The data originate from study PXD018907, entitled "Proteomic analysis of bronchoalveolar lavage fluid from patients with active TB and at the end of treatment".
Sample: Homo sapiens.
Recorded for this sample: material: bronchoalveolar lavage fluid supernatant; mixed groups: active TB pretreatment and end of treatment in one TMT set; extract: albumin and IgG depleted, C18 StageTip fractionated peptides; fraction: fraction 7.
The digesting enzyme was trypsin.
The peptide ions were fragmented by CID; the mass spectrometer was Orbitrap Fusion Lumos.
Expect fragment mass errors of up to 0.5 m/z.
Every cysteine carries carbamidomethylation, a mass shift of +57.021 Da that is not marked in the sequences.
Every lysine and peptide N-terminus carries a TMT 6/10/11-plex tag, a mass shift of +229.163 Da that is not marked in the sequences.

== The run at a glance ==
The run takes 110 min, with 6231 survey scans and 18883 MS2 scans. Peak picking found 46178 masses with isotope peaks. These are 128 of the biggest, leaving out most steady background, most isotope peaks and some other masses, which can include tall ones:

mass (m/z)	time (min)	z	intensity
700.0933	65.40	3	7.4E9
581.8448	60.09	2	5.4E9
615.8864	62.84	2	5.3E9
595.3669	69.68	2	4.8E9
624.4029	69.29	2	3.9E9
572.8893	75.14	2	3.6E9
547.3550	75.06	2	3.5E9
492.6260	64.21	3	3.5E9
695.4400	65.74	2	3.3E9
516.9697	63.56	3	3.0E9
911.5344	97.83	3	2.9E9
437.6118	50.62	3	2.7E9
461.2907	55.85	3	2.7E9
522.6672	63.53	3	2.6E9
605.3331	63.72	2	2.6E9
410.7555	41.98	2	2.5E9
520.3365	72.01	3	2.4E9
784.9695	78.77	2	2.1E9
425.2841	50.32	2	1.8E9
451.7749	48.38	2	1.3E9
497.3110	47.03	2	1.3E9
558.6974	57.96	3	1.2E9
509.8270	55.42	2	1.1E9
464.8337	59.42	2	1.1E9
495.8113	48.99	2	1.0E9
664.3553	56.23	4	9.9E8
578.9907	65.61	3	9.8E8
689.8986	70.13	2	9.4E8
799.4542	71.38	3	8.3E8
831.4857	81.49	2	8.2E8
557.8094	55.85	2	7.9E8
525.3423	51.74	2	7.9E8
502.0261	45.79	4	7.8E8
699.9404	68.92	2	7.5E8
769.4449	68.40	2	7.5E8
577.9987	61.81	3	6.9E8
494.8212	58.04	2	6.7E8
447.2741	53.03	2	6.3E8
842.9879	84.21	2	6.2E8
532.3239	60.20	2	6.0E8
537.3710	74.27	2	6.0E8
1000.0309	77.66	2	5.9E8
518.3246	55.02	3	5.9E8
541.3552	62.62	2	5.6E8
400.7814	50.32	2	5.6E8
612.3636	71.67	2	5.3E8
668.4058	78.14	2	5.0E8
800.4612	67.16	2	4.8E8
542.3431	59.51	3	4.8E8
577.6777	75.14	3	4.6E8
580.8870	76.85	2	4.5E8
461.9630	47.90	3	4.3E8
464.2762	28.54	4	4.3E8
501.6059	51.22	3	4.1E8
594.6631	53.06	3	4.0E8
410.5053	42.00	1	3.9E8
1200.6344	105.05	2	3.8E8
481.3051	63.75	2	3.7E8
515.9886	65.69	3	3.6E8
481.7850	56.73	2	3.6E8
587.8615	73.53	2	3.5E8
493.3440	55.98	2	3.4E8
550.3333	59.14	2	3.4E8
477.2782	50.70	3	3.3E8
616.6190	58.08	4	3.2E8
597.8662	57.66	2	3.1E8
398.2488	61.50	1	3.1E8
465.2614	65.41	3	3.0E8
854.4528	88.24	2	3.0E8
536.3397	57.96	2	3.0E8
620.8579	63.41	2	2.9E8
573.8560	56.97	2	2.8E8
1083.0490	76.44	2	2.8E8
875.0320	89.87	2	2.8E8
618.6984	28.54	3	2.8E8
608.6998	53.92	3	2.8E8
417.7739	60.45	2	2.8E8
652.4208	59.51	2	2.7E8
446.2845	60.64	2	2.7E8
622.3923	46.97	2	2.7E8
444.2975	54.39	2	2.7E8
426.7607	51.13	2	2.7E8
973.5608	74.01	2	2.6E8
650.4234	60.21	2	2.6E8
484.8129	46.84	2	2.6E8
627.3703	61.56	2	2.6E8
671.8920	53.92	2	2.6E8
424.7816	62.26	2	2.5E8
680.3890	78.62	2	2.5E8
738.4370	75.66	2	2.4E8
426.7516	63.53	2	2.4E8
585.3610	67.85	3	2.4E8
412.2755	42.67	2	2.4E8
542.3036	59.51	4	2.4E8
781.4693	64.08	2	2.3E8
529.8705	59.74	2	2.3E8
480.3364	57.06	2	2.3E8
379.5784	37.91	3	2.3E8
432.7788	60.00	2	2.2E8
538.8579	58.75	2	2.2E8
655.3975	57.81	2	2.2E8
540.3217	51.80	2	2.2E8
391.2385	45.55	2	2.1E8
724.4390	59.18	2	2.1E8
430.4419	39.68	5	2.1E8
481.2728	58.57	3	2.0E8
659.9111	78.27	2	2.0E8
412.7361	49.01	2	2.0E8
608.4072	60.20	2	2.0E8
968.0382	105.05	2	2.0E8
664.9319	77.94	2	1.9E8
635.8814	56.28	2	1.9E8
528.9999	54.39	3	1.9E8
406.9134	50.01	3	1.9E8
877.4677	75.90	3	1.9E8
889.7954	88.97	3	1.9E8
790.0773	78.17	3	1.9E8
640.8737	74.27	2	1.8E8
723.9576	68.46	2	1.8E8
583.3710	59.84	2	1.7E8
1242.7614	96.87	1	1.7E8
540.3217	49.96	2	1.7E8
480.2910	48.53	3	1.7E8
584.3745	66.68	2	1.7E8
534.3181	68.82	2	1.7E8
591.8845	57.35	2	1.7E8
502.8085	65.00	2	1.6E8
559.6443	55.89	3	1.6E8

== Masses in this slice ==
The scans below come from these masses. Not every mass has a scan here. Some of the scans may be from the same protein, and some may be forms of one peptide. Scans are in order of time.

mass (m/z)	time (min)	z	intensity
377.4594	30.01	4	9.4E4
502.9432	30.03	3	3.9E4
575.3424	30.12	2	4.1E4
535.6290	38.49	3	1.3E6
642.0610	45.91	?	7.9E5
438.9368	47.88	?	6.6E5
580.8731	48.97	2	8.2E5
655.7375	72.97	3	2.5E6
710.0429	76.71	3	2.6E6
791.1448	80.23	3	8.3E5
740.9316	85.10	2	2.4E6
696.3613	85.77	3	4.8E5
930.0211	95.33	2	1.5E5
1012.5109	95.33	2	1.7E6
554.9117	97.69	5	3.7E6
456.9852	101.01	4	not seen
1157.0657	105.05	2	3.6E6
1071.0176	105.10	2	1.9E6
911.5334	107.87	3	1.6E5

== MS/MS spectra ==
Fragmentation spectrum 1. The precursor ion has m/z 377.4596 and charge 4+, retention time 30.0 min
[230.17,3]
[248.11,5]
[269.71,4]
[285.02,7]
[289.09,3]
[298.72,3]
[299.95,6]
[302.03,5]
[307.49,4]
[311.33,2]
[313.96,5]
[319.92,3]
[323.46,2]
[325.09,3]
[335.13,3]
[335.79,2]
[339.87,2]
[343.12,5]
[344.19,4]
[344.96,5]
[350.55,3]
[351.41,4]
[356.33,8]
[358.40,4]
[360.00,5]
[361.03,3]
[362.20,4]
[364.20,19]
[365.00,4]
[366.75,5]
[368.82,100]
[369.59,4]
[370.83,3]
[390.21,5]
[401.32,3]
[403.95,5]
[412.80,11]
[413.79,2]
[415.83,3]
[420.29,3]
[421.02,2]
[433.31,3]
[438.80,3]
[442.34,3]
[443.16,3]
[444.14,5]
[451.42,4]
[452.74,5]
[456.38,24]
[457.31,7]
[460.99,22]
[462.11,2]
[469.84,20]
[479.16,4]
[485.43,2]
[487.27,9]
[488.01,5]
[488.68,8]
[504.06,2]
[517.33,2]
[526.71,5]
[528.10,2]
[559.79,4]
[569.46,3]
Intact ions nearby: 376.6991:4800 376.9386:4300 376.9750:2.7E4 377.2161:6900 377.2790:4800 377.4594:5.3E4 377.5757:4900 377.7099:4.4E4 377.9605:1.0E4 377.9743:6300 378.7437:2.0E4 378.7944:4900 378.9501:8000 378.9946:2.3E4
Proposed peptide: ILINHCHTNR, probability 0.95
Peaks accounted for: 390.21 -> y3 | 412.80 -> y6++ | 469.84 -> y7++ | 456.38 -> b2 | 569.46 -> b3 | 460.99 -> y7-H2O++ | 457.31 -> b2 isotope

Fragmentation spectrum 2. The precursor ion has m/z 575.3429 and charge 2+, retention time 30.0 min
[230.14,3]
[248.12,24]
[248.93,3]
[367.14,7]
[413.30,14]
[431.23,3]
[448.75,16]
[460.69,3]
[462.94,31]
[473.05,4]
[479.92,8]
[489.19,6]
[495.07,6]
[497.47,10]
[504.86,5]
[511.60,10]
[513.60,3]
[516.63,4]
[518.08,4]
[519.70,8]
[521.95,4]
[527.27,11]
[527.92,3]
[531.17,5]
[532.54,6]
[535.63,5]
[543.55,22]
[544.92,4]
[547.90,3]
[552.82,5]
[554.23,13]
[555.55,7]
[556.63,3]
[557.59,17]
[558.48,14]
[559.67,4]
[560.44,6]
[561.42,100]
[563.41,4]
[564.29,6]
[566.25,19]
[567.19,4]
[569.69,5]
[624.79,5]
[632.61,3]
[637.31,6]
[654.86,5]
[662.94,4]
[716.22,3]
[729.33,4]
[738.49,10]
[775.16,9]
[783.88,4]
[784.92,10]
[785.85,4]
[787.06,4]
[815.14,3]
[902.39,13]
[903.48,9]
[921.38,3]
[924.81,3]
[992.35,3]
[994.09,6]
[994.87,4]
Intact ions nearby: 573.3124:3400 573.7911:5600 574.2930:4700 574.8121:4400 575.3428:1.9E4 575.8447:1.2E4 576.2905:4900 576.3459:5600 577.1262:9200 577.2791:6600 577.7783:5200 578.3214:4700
Proposed peptide: unassigned

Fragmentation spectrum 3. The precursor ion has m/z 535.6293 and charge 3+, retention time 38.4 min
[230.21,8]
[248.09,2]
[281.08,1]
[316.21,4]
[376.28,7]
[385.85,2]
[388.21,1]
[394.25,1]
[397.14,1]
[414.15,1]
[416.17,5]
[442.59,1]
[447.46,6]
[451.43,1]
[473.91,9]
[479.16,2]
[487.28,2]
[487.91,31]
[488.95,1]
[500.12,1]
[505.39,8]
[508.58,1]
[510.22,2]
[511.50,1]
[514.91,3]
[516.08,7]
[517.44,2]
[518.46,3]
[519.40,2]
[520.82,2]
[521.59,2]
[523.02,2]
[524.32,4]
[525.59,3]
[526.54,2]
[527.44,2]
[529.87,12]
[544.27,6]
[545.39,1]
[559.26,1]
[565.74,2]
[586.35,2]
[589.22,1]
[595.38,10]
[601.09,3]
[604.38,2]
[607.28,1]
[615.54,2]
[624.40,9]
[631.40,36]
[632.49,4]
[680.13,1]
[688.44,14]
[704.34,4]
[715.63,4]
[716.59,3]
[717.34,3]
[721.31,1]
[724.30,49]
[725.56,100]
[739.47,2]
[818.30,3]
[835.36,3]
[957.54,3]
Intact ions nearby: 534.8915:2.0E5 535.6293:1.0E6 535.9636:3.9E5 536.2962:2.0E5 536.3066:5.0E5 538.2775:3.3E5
Proposed peptide: WQCNRPSAK, probability 0.99
Peaks accounted for: 376.28 -> y1 | 447.46 -> y2 | 631.40 -> y4 | 316.21 -> y4++ | 595.38 -> y8++ | 416.17 -> b1 | 544.27 -> b2 | 704.34 -> b3 | 818.30 -> b4 | 487.91 -> b5++ | 615.54 -> b8++ | 529.87 -> parent-H2O+++ | 545.39 -> b2 isotope | 632.49 -> y4 isotope

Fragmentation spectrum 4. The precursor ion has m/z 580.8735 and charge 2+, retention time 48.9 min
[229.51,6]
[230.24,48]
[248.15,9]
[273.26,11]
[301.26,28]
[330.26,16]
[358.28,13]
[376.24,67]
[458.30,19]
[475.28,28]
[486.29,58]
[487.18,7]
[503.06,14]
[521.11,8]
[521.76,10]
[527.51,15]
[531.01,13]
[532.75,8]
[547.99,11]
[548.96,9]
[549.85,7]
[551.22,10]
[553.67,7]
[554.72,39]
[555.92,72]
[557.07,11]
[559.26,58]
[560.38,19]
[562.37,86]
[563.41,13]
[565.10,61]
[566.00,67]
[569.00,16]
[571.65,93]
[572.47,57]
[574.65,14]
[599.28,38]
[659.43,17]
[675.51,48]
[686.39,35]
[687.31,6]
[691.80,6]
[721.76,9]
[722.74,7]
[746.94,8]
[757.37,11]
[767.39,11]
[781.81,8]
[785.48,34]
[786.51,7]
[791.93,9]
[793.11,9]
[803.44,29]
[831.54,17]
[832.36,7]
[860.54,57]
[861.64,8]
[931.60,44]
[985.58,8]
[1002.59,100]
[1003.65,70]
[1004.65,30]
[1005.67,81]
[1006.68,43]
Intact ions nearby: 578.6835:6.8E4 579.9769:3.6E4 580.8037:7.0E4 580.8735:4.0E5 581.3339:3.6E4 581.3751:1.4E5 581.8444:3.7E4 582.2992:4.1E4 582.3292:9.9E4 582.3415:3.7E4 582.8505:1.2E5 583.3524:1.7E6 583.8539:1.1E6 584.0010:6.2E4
Proposed peptide: AGQLSVK, probability 0.99
Peaks accounted for: 376.24 -> y1 | 475.28 -> y2 | 562.37 -> y3 | 675.51 -> y4 | 803.44 -> y5 | 860.54 -> y6 | 301.26 -> b1 | 486.29 -> b3 | 599.28 -> b4 | 686.39 -> b5 | 785.48 -> b6 | 767.39 -> b6-H2O | 273.26 -> a1 | 330.26 -> a2 | 358.28 -> b2 or y1-H2O | 458.30 -> a3 or y2-NH3 | 571.65 -> parent-H2O++ | 487.18 -> b3 isotope | 563.41 -> y3 isotope | 687.31 -> b5 isotope | 861.64 -> y6 isotope

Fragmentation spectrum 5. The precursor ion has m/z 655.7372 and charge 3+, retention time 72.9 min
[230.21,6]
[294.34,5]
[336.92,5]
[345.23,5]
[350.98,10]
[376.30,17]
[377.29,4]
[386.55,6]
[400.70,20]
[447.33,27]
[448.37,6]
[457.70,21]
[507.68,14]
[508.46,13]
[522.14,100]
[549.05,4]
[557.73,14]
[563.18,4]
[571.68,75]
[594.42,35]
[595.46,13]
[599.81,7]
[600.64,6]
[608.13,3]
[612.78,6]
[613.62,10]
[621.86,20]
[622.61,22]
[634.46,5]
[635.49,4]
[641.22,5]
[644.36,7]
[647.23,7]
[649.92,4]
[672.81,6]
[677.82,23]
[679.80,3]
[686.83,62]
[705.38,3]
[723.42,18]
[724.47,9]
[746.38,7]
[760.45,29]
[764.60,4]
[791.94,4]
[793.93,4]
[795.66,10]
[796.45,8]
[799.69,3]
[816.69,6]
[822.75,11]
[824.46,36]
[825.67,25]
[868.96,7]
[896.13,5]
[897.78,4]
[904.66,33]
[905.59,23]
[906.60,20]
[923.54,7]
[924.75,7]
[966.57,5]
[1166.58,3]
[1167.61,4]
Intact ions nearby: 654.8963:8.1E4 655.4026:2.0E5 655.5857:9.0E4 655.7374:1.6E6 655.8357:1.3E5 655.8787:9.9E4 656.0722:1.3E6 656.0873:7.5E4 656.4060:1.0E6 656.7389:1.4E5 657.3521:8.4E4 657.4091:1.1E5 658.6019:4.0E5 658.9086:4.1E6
Proposed peptide: KLVNEVTEFAK, probability 0.99
Peaks accounted for: 376.30 -> y1 | 447.33 -> y2 | 594.42 -> y3 | 723.42 -> y4 | 824.46 -> y5 | 923.54 -> y6 | 1166.58 -> y8 | 294.34 -> b1++ | 350.98 -> b2++ | 799.69 -> b3 | 400.70 -> b3++ | 457.70 -> b4++ | 522.14 -> b5++ | 571.68 -> b6++ | 621.86 -> b7++ | 686.83 -> b8++ | 760.45 -> b9++ | 795.66 -> b10++ | 705.38 -> y4-H2O | 377.29 -> y1 isotope | 448.37 -> y2 isotope | 595.46 -> y3 isotope | 724.47 -> y4 isotope

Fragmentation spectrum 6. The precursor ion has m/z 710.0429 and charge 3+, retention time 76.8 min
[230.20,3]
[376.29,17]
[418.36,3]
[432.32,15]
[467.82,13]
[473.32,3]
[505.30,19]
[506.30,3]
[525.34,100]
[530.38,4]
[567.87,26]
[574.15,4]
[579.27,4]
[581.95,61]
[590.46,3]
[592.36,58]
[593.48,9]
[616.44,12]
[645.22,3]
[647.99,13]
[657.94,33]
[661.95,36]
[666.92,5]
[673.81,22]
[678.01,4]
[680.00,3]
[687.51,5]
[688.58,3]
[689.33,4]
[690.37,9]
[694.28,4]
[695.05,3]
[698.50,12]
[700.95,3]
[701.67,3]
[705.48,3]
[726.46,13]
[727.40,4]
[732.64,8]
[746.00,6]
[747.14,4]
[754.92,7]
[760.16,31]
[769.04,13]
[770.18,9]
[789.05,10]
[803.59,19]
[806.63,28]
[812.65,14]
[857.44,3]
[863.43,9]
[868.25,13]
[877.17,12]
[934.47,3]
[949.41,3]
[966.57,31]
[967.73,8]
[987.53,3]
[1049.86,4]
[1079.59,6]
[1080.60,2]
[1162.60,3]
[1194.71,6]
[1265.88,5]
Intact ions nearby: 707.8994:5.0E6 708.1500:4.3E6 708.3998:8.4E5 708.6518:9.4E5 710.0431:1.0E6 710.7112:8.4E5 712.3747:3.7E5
Proposed peptide: TFTFHADICTLSEK, probability 0.99
Peaks accounted for: 376.29 -> y1 | 505.30 -> y2 | 592.36 -> y3 | 705.48 -> y4 | 806.63 -> y5 | 966.57 -> y6 | 1079.59 -> y7 | 1194.71 -> y8 | 579.27 -> b3 | 726.46 -> b4 | 863.43 -> b5 | 432.32 -> b5++ | 934.47 -> b6 | 467.82 -> b6++ | 525.34 -> b7++ | 1162.60 -> b8 | 581.95 -> b8++ | 661.95 -> b9++ | 769.04 -> b11++ | 812.65 -> b12++ | 877.17 -> b13++ | 687.51 -> y4-H2O | 760.16 -> b11-H2O++ | 803.59 -> b12-H2O++ | 868.25 -> b13-H2O++ | 698.50 -> a4 | 506.30 -> y2 isotope | 593.48 -> y3 isotope | 727.40 -> b4 isotope | 967.73 -> y6 isotope | 1080.60 -> y7 isotope

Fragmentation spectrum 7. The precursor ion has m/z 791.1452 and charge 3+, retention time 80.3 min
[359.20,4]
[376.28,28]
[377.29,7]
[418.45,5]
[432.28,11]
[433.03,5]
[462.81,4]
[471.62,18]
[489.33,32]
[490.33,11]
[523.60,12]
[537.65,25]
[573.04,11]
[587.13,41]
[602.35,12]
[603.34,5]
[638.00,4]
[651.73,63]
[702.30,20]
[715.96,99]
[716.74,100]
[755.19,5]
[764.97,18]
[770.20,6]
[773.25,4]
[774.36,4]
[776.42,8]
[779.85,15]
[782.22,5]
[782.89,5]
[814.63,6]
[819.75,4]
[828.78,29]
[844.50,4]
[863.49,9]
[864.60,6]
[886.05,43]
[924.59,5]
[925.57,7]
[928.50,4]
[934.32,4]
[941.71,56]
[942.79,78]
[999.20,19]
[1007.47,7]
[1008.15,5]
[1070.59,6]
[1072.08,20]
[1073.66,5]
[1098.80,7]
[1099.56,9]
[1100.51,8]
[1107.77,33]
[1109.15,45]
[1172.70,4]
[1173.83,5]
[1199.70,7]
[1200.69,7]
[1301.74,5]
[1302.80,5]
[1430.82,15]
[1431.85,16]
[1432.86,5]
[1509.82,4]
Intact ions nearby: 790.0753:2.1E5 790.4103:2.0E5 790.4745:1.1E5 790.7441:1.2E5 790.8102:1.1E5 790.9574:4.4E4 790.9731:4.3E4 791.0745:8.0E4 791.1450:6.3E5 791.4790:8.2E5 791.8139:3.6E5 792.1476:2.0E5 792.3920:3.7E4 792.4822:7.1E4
Proposed peptide: EFKPLVEEPQNLIK, probability 0.99
Peaks accounted for: 376.28 -> y1 | 489.33 -> y2 | 602.35 -> y3 | 716.74 -> y4 | 844.50 -> y5 | 941.71 -> y6 | 1070.59 -> y7 | 1199.70 -> y8 | 755.19 -> y11++ | 863.49 -> b3 | 432.28 -> b3++ | 1073.66 -> b5 | 537.65 -> b5++ | 1172.70 -> b6 | 587.13 -> b6++ | 1301.74 -> b7 | 651.73 -> b7++ | 1430.82 -> b8 | 715.96 -> b8++ | 828.78 -> b10++ | 1509.82 -> b9-H2O | 377.29 -> y1 isotope | 490.33 -> y2 isotope | 603.34 -> y3 isotope | 864.60 -> b3 isotope | 1431.85 -> b8 isotope

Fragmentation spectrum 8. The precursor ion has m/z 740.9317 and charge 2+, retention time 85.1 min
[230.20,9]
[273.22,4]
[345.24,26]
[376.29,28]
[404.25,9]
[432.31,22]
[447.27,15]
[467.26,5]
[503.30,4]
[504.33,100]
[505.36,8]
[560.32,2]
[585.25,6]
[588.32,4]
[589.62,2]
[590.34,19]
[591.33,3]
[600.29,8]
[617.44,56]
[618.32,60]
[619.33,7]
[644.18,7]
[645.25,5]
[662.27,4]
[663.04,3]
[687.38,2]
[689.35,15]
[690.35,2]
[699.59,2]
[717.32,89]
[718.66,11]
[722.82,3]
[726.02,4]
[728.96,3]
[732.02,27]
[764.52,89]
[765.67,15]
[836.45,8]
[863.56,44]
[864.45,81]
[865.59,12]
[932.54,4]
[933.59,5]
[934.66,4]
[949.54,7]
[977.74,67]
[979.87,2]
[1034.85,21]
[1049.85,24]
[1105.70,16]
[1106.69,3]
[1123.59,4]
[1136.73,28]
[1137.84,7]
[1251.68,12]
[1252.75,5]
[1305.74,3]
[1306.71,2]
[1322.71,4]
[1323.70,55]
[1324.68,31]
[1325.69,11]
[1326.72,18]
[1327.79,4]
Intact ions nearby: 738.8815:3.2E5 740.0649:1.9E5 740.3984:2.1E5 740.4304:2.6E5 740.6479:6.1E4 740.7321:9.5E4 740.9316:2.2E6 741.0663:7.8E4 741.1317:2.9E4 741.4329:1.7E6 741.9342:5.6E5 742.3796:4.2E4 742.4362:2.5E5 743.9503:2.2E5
Proposed peptide: DSWVFIGAK, probability 0.99
Peaks accounted for: 376.29 -> y1 | 447.27 -> y2 | 504.33 -> y3 | 617.44 -> y4 | 764.52 -> y5 | 863.56 -> y6 | 1049.85 -> y7 | 1136.73 -> y8 | 345.24 -> b1 | 618.32 -> b3 | 717.32 -> b4 | 864.45 -> b5 | 977.74 -> b6 | 1105.70 -> b8 | 600.29 -> b3-H2O | 404.25 -> a2 | 590.34 -> a3 | 836.45 -> a5 | 949.54 -> a6 | 432.31 -> b2 or y6++ | 732.02 -> parent-H2O++ | 505.36 -> y3 isotope | 619.33 -> b3 isotope | 765.67 -> y5 isotope | 865.59 -> b5 isotope | 1106.69 -> b8 isotope | 1137.84 -> y8 isotope

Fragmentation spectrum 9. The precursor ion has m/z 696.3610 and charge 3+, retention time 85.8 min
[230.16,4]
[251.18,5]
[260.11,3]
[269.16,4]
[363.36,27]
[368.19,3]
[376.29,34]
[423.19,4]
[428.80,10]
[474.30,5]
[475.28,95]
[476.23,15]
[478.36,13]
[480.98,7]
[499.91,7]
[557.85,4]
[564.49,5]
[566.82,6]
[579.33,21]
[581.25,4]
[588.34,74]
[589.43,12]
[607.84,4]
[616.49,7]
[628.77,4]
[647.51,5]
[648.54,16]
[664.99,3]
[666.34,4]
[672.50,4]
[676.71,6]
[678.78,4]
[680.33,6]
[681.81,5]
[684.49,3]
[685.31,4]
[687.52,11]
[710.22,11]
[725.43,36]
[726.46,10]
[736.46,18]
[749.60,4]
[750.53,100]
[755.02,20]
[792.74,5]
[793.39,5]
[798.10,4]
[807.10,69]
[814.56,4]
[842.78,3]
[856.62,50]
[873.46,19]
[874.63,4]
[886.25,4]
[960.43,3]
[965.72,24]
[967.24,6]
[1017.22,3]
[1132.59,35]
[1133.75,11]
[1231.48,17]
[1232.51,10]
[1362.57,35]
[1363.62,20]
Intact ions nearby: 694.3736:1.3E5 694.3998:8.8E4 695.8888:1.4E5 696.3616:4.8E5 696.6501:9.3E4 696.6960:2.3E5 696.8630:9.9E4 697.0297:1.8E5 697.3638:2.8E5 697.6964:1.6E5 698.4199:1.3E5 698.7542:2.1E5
Proposed peptide: AFDM(+15.99)YSGDVMHLVK, probability 0.99
Peaks accounted for: 376.29 -> y1 | 475.28 -> y2 | 588.34 -> y3 | 725.43 -> y4 | 363.36 -> y4++ | 428.80 -> y5++ | 478.36 -> y6++ | 564.49 -> y8++ | 710.22 -> b4 | 873.46 -> b5 | 960.43 -> b6 | 1132.59 -> b8 | 566.82 -> b8++ | 1231.48 -> b9 | 616.49 -> b9++ | 1362.57 -> b10 | 681.81 -> b10++ | 750.53 -> b11++ | 807.10 -> b12++ | 557.85 -> b8-H2O++ | 856.62 -> y5 or b13++ | 476.23 -> y2 isotope | 589.43 -> y3 isotope | 726.46 -> y4 isotope | 874.63 -> b5 isotope | 1133.75 -> b8 isotope | 1232.51 -> b9 isotope | 1363.62 -> b10 isotope

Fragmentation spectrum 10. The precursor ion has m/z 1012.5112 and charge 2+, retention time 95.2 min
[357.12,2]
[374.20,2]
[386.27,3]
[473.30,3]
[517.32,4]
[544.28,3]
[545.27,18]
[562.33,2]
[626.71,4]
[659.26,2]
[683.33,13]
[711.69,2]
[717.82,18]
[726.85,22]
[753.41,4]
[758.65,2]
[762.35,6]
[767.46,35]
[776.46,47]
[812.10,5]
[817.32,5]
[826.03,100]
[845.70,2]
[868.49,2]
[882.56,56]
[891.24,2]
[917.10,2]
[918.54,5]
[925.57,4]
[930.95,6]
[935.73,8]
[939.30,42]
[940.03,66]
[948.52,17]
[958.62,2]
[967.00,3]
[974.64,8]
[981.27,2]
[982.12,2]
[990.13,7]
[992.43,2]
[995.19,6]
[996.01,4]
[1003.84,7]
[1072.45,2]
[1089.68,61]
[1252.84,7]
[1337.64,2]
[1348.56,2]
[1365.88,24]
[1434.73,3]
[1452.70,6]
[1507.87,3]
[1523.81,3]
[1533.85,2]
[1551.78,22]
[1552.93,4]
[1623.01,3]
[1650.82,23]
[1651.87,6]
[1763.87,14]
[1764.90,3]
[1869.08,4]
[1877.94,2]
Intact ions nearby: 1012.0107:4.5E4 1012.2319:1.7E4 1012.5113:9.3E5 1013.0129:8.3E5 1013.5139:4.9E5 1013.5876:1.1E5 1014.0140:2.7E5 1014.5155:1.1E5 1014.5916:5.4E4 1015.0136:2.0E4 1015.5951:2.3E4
Proposed peptide: RMPCAEDYLSVVLNQ, probability 0.99
Peaks accounted for: 374.20 -> y3 | 473.30 -> y4 | 935.73 -> y8 | 1507.87 -> y13 | 386.27 -> b1 | 517.32 -> b2 | 845.70 -> b5 | 974.64 -> b6 | 1089.68 -> b7 | 545.27 -> b7++ | 1252.84 -> b8 | 1365.88 -> b9 | 683.33 -> b9++ | 1452.70 -> b10 | 726.85 -> b10++ | 1551.78 -> b11 | 776.46 -> b11++ | 1650.82 -> b12 | 826.03 -> b12++ | 1763.87 -> b13 | 882.56 -> b13++ | 1877.94 -> b14 | 918.54 -> y8-NH3 | 1434.73 -> b10-H2O | 1533.85 -> b11-H2O | 1523.81 -> a11 | 1623.01 -> a12 | 1003.84 -> parent-H2O++ | 1552.93 -> b11 isotope | 1651.87 -> b12 isotope | 1764.90 -> b13 isotope

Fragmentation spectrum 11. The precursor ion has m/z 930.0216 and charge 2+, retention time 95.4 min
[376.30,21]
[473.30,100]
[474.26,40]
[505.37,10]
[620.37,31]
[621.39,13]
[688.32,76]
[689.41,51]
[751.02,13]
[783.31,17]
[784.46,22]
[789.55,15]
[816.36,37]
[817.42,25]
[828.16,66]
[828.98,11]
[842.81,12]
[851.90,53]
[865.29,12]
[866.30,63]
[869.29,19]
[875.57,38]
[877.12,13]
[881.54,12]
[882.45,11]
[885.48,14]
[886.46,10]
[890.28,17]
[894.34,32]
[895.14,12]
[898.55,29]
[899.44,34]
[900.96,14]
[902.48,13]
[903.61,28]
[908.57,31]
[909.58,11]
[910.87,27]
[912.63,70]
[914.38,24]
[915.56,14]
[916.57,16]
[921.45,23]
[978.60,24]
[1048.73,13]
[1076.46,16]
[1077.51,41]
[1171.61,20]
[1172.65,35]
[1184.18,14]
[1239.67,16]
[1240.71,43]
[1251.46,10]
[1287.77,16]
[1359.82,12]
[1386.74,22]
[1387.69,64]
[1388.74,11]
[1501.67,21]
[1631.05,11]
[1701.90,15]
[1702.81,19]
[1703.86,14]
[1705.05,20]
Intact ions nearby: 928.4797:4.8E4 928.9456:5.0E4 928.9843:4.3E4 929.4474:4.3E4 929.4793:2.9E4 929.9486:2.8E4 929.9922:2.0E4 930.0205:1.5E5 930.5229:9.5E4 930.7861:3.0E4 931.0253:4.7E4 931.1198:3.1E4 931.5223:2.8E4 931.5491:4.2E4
Proposed peptide: LTEDQIFYFPK, probability 0.99
Peaks accounted for: 376.30 -> y1 | 473.30 -> y2 | 620.37 -> y3 | 783.31 -> y4 | 1171.61 -> y7 | 688.32 -> b4 | 816.36 -> b5 | 1076.46 -> b7 | 1239.67 -> b8 | 1386.74 -> b9 | 474.26 -> y2 isotope | 621.39 -> y3 isotope

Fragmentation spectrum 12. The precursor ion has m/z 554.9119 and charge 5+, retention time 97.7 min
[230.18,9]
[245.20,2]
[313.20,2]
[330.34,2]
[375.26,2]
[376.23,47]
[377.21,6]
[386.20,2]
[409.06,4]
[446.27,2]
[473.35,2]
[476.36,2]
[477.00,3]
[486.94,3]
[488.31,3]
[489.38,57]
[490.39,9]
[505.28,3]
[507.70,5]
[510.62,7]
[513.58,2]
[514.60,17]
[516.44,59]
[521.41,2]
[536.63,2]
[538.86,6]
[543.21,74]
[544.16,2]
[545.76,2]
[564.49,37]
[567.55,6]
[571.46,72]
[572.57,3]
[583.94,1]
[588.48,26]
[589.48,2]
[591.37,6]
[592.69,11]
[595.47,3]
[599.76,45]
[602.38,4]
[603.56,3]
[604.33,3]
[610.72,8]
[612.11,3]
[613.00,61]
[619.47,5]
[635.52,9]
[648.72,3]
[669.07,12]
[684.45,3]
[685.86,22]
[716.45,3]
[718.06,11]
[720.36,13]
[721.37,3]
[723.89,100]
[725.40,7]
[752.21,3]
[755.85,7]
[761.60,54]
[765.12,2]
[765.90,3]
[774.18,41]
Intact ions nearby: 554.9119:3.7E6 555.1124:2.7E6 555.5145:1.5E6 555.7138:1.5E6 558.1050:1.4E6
Against scan 7, the neutral mass is about 399.11 Da heavier. The peaks in common include that scan's y1, y2 and y3.
Proposed peptide: VFDEFKPLVEEPQNLIK + a calcium ion in place of two protons (+37.947 Da) (site open), probability 0.90
Peaks accounted for: 376.23 -> y1 | 489.38 -> y2 | 602.38 -> y3 | 619.47 -> y8++ | 669.07 -> y9++ | 725.40 -> y10++ | 774.18 -> y11++ | 635.52 -> y12+++ | 591.37 -> b3 | 720.36 -> b4 | 613.00 -> b6++ | 718.06 -> b8++ | 377.21 -> y1 isotope | 490.39 -> y2 isotope | 721.37 -> b4 isotope

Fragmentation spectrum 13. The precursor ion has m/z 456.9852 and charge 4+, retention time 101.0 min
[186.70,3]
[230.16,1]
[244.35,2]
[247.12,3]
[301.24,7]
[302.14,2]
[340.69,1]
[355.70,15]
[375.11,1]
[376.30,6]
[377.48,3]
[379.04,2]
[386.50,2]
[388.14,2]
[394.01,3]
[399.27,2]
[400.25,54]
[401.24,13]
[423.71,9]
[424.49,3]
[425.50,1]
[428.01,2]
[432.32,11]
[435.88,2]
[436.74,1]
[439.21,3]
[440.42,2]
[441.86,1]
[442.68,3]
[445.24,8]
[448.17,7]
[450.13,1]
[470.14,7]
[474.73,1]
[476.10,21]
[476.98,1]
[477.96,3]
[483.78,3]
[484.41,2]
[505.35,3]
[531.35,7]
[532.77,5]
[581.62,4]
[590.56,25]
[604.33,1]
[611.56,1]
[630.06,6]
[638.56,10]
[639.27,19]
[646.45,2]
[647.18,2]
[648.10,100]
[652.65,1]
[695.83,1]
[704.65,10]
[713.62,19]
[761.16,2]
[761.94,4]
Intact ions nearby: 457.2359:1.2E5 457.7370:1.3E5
Proposed peptide: not identified

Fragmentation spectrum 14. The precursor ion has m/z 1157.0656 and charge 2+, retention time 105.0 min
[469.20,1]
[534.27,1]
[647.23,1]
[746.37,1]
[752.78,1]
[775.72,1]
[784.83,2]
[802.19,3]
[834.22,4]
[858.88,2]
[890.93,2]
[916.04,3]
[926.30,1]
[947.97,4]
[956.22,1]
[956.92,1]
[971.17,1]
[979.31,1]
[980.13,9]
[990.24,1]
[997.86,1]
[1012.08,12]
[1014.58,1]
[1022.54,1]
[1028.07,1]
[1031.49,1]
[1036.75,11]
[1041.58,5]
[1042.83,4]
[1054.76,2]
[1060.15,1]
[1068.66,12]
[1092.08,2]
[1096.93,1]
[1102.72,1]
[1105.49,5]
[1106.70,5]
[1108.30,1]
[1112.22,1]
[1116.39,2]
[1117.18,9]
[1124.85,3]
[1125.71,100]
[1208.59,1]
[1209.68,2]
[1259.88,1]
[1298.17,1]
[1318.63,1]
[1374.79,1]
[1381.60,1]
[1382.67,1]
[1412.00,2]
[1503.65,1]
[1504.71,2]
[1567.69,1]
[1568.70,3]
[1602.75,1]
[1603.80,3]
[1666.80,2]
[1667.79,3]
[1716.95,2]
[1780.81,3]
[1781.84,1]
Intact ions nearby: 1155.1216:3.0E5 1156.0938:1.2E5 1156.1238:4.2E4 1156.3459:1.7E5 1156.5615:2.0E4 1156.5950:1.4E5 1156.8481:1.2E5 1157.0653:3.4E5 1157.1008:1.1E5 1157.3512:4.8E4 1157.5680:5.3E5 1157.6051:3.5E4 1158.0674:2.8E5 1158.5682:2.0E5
Proposed peptide: RM(+15.99)PCAEDYLSVVLNQLC, probability 0.80; none of these, probability 0.20
Peaks accounted for: 1780.81 -> y15 | 1105.49 -> b7 | 1781.84 -> y15 isotope

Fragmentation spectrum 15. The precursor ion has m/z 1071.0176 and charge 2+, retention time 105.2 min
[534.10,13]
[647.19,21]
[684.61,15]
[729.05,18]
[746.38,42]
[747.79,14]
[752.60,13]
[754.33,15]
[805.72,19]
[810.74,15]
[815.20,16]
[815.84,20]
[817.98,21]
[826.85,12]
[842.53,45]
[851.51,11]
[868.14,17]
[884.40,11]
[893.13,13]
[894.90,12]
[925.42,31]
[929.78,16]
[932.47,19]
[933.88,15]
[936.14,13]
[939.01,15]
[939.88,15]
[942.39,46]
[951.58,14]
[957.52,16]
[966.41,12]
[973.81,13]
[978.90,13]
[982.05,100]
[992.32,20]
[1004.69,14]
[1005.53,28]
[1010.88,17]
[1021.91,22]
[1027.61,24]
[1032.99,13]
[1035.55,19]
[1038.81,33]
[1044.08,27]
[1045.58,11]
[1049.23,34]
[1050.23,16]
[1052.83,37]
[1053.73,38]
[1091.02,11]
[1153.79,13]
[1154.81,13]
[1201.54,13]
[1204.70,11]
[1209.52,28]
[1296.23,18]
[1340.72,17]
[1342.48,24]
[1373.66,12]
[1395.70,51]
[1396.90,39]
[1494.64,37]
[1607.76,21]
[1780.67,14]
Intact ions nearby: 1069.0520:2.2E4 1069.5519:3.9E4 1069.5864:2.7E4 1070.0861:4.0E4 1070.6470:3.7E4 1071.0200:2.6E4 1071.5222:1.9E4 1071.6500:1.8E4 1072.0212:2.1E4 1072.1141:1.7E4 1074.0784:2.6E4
Proposed peptide: MPCAEDYLSVVLNQLC, probability 0.99
Peaks accounted for: 534.10 -> y4 | 647.19 -> y5 | 746.38 -> y6 | 932.47 -> y8 | 1045.58 -> y9 | 1780.67 -> y15 | 1209.52 -> b8 | 1395.70 -> b10 | 1494.64 -> b11 | 1607.76 -> b12

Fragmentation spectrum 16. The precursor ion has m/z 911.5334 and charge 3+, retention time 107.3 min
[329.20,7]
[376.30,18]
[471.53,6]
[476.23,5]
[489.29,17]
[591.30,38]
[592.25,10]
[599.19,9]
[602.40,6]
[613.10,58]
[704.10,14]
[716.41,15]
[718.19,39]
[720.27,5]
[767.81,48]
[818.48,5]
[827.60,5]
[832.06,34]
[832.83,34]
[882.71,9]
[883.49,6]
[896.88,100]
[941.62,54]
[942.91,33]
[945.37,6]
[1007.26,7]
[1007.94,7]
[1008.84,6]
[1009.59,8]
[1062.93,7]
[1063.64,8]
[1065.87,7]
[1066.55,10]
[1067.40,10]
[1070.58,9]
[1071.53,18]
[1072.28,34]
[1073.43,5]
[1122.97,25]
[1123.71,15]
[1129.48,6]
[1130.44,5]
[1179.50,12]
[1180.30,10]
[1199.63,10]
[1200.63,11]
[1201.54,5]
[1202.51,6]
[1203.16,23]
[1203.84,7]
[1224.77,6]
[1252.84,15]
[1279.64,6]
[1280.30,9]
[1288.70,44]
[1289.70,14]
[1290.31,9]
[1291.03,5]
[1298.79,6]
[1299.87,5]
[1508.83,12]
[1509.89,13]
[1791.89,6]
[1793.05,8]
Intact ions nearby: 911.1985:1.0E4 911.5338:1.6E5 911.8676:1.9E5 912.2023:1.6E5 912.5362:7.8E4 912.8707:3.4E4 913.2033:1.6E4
Compared with scan 12, this peptide measures about 37.94 Da lighter. Shared peaks include that scan's b3, b4, b6++, b8++, y1, y2 and y3.
Proposed peptide: VFDEFKPLVEEPQNLIK, probability 0.99
Peaks accounted for: 376.30 -> y1 | 489.29 -> y2 | 602.40 -> y3 | 716.41 -> y4 | 941.62 -> y6 | 1070.58 -> y7 | 1199.63 -> y8 | 1298.79 -> y9 | 1508.83 -> y11 | 1007.26 -> y13++ | 1071.53 -> y14++ | 1203.16 -> y16++ | 329.20 -> b1 | 476.23 -> b2 | 591.30 -> b3 | 720.27 -> b4 | 1224.77 -> b6 | 613.10 -> b6++ | 718.19 -> b8++ | 767.81 -> b9++ | 832.06 -> b10++ | 1791.89 -> b11 | 896.88 -> b11++ | 1066.55 -> b14++ | 1122.97 -> b15++ | 1179.50 -> b16++ | 592.25 -> b3 isotope | 1299.87 -> y9 isotope | 1509.89 -> y11 isotope | 1793.05 -> b11 isotope

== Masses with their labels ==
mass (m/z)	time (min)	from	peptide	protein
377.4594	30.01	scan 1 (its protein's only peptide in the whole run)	ILINHCHTNR	CFAP161 (rests on one peptide)
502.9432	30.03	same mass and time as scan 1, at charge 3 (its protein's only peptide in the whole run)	ILINHCHTNR	CFAP161 (rests on one peptide)
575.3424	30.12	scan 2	no label	-
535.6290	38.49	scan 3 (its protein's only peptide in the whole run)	WQCNRPSAK	EFNA1 (rests on one peptide)
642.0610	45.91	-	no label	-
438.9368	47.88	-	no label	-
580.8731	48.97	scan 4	AGQLSVK	C8G
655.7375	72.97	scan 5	KLVNEVTEFAK	ALB
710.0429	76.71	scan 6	TFTFHADICTLSEK	ALB
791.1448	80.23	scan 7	EFKPLVEEPQNLIK	ALB
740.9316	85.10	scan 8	DSWVFIGAK	FAM3D
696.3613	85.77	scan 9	AFDM(+15.99)YSGDVMHLVK	FAM3D
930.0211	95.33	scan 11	LTEDQIFYFPK	C8G
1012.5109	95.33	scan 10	RMPCAEDYLSVVLNQ	ALB
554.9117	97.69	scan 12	VFDEFKPLVEEPQNLIK plus a calcium ion in place of two protons (+37.947 Da), site not determined	ALB
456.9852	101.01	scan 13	no label	-
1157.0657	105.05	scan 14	RM(+15.99)PCAEDYLSVVLNQLC (uncertain)	ALB, if the peptide is right
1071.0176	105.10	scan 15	MPCAEDYLSVVLNQLC	ALB
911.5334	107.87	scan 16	VFDEFKPLVEEPQNLIK	ALB

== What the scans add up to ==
- Scans 4 and 11: 2 peptides of Complement component C8 gamma chain (C8G, P07360). These scans cover residues 143-149 and 174-184 of its 202 residues.
- Scans 5, 6, 7, 10, 12, 15 and 16: 6 peptides of Albumin (ALB, P02768). These scans cover residues 65-75, 397-413, 469-485 and 530-543 of its 609 residues. Scan 14 may belong here too.
- Scans 8 and 9: 2 peptides of Protein FAM3D (FAM3D, Q96BQ1). These scans cover residues 118-131 and 177-185 of its 224 residues.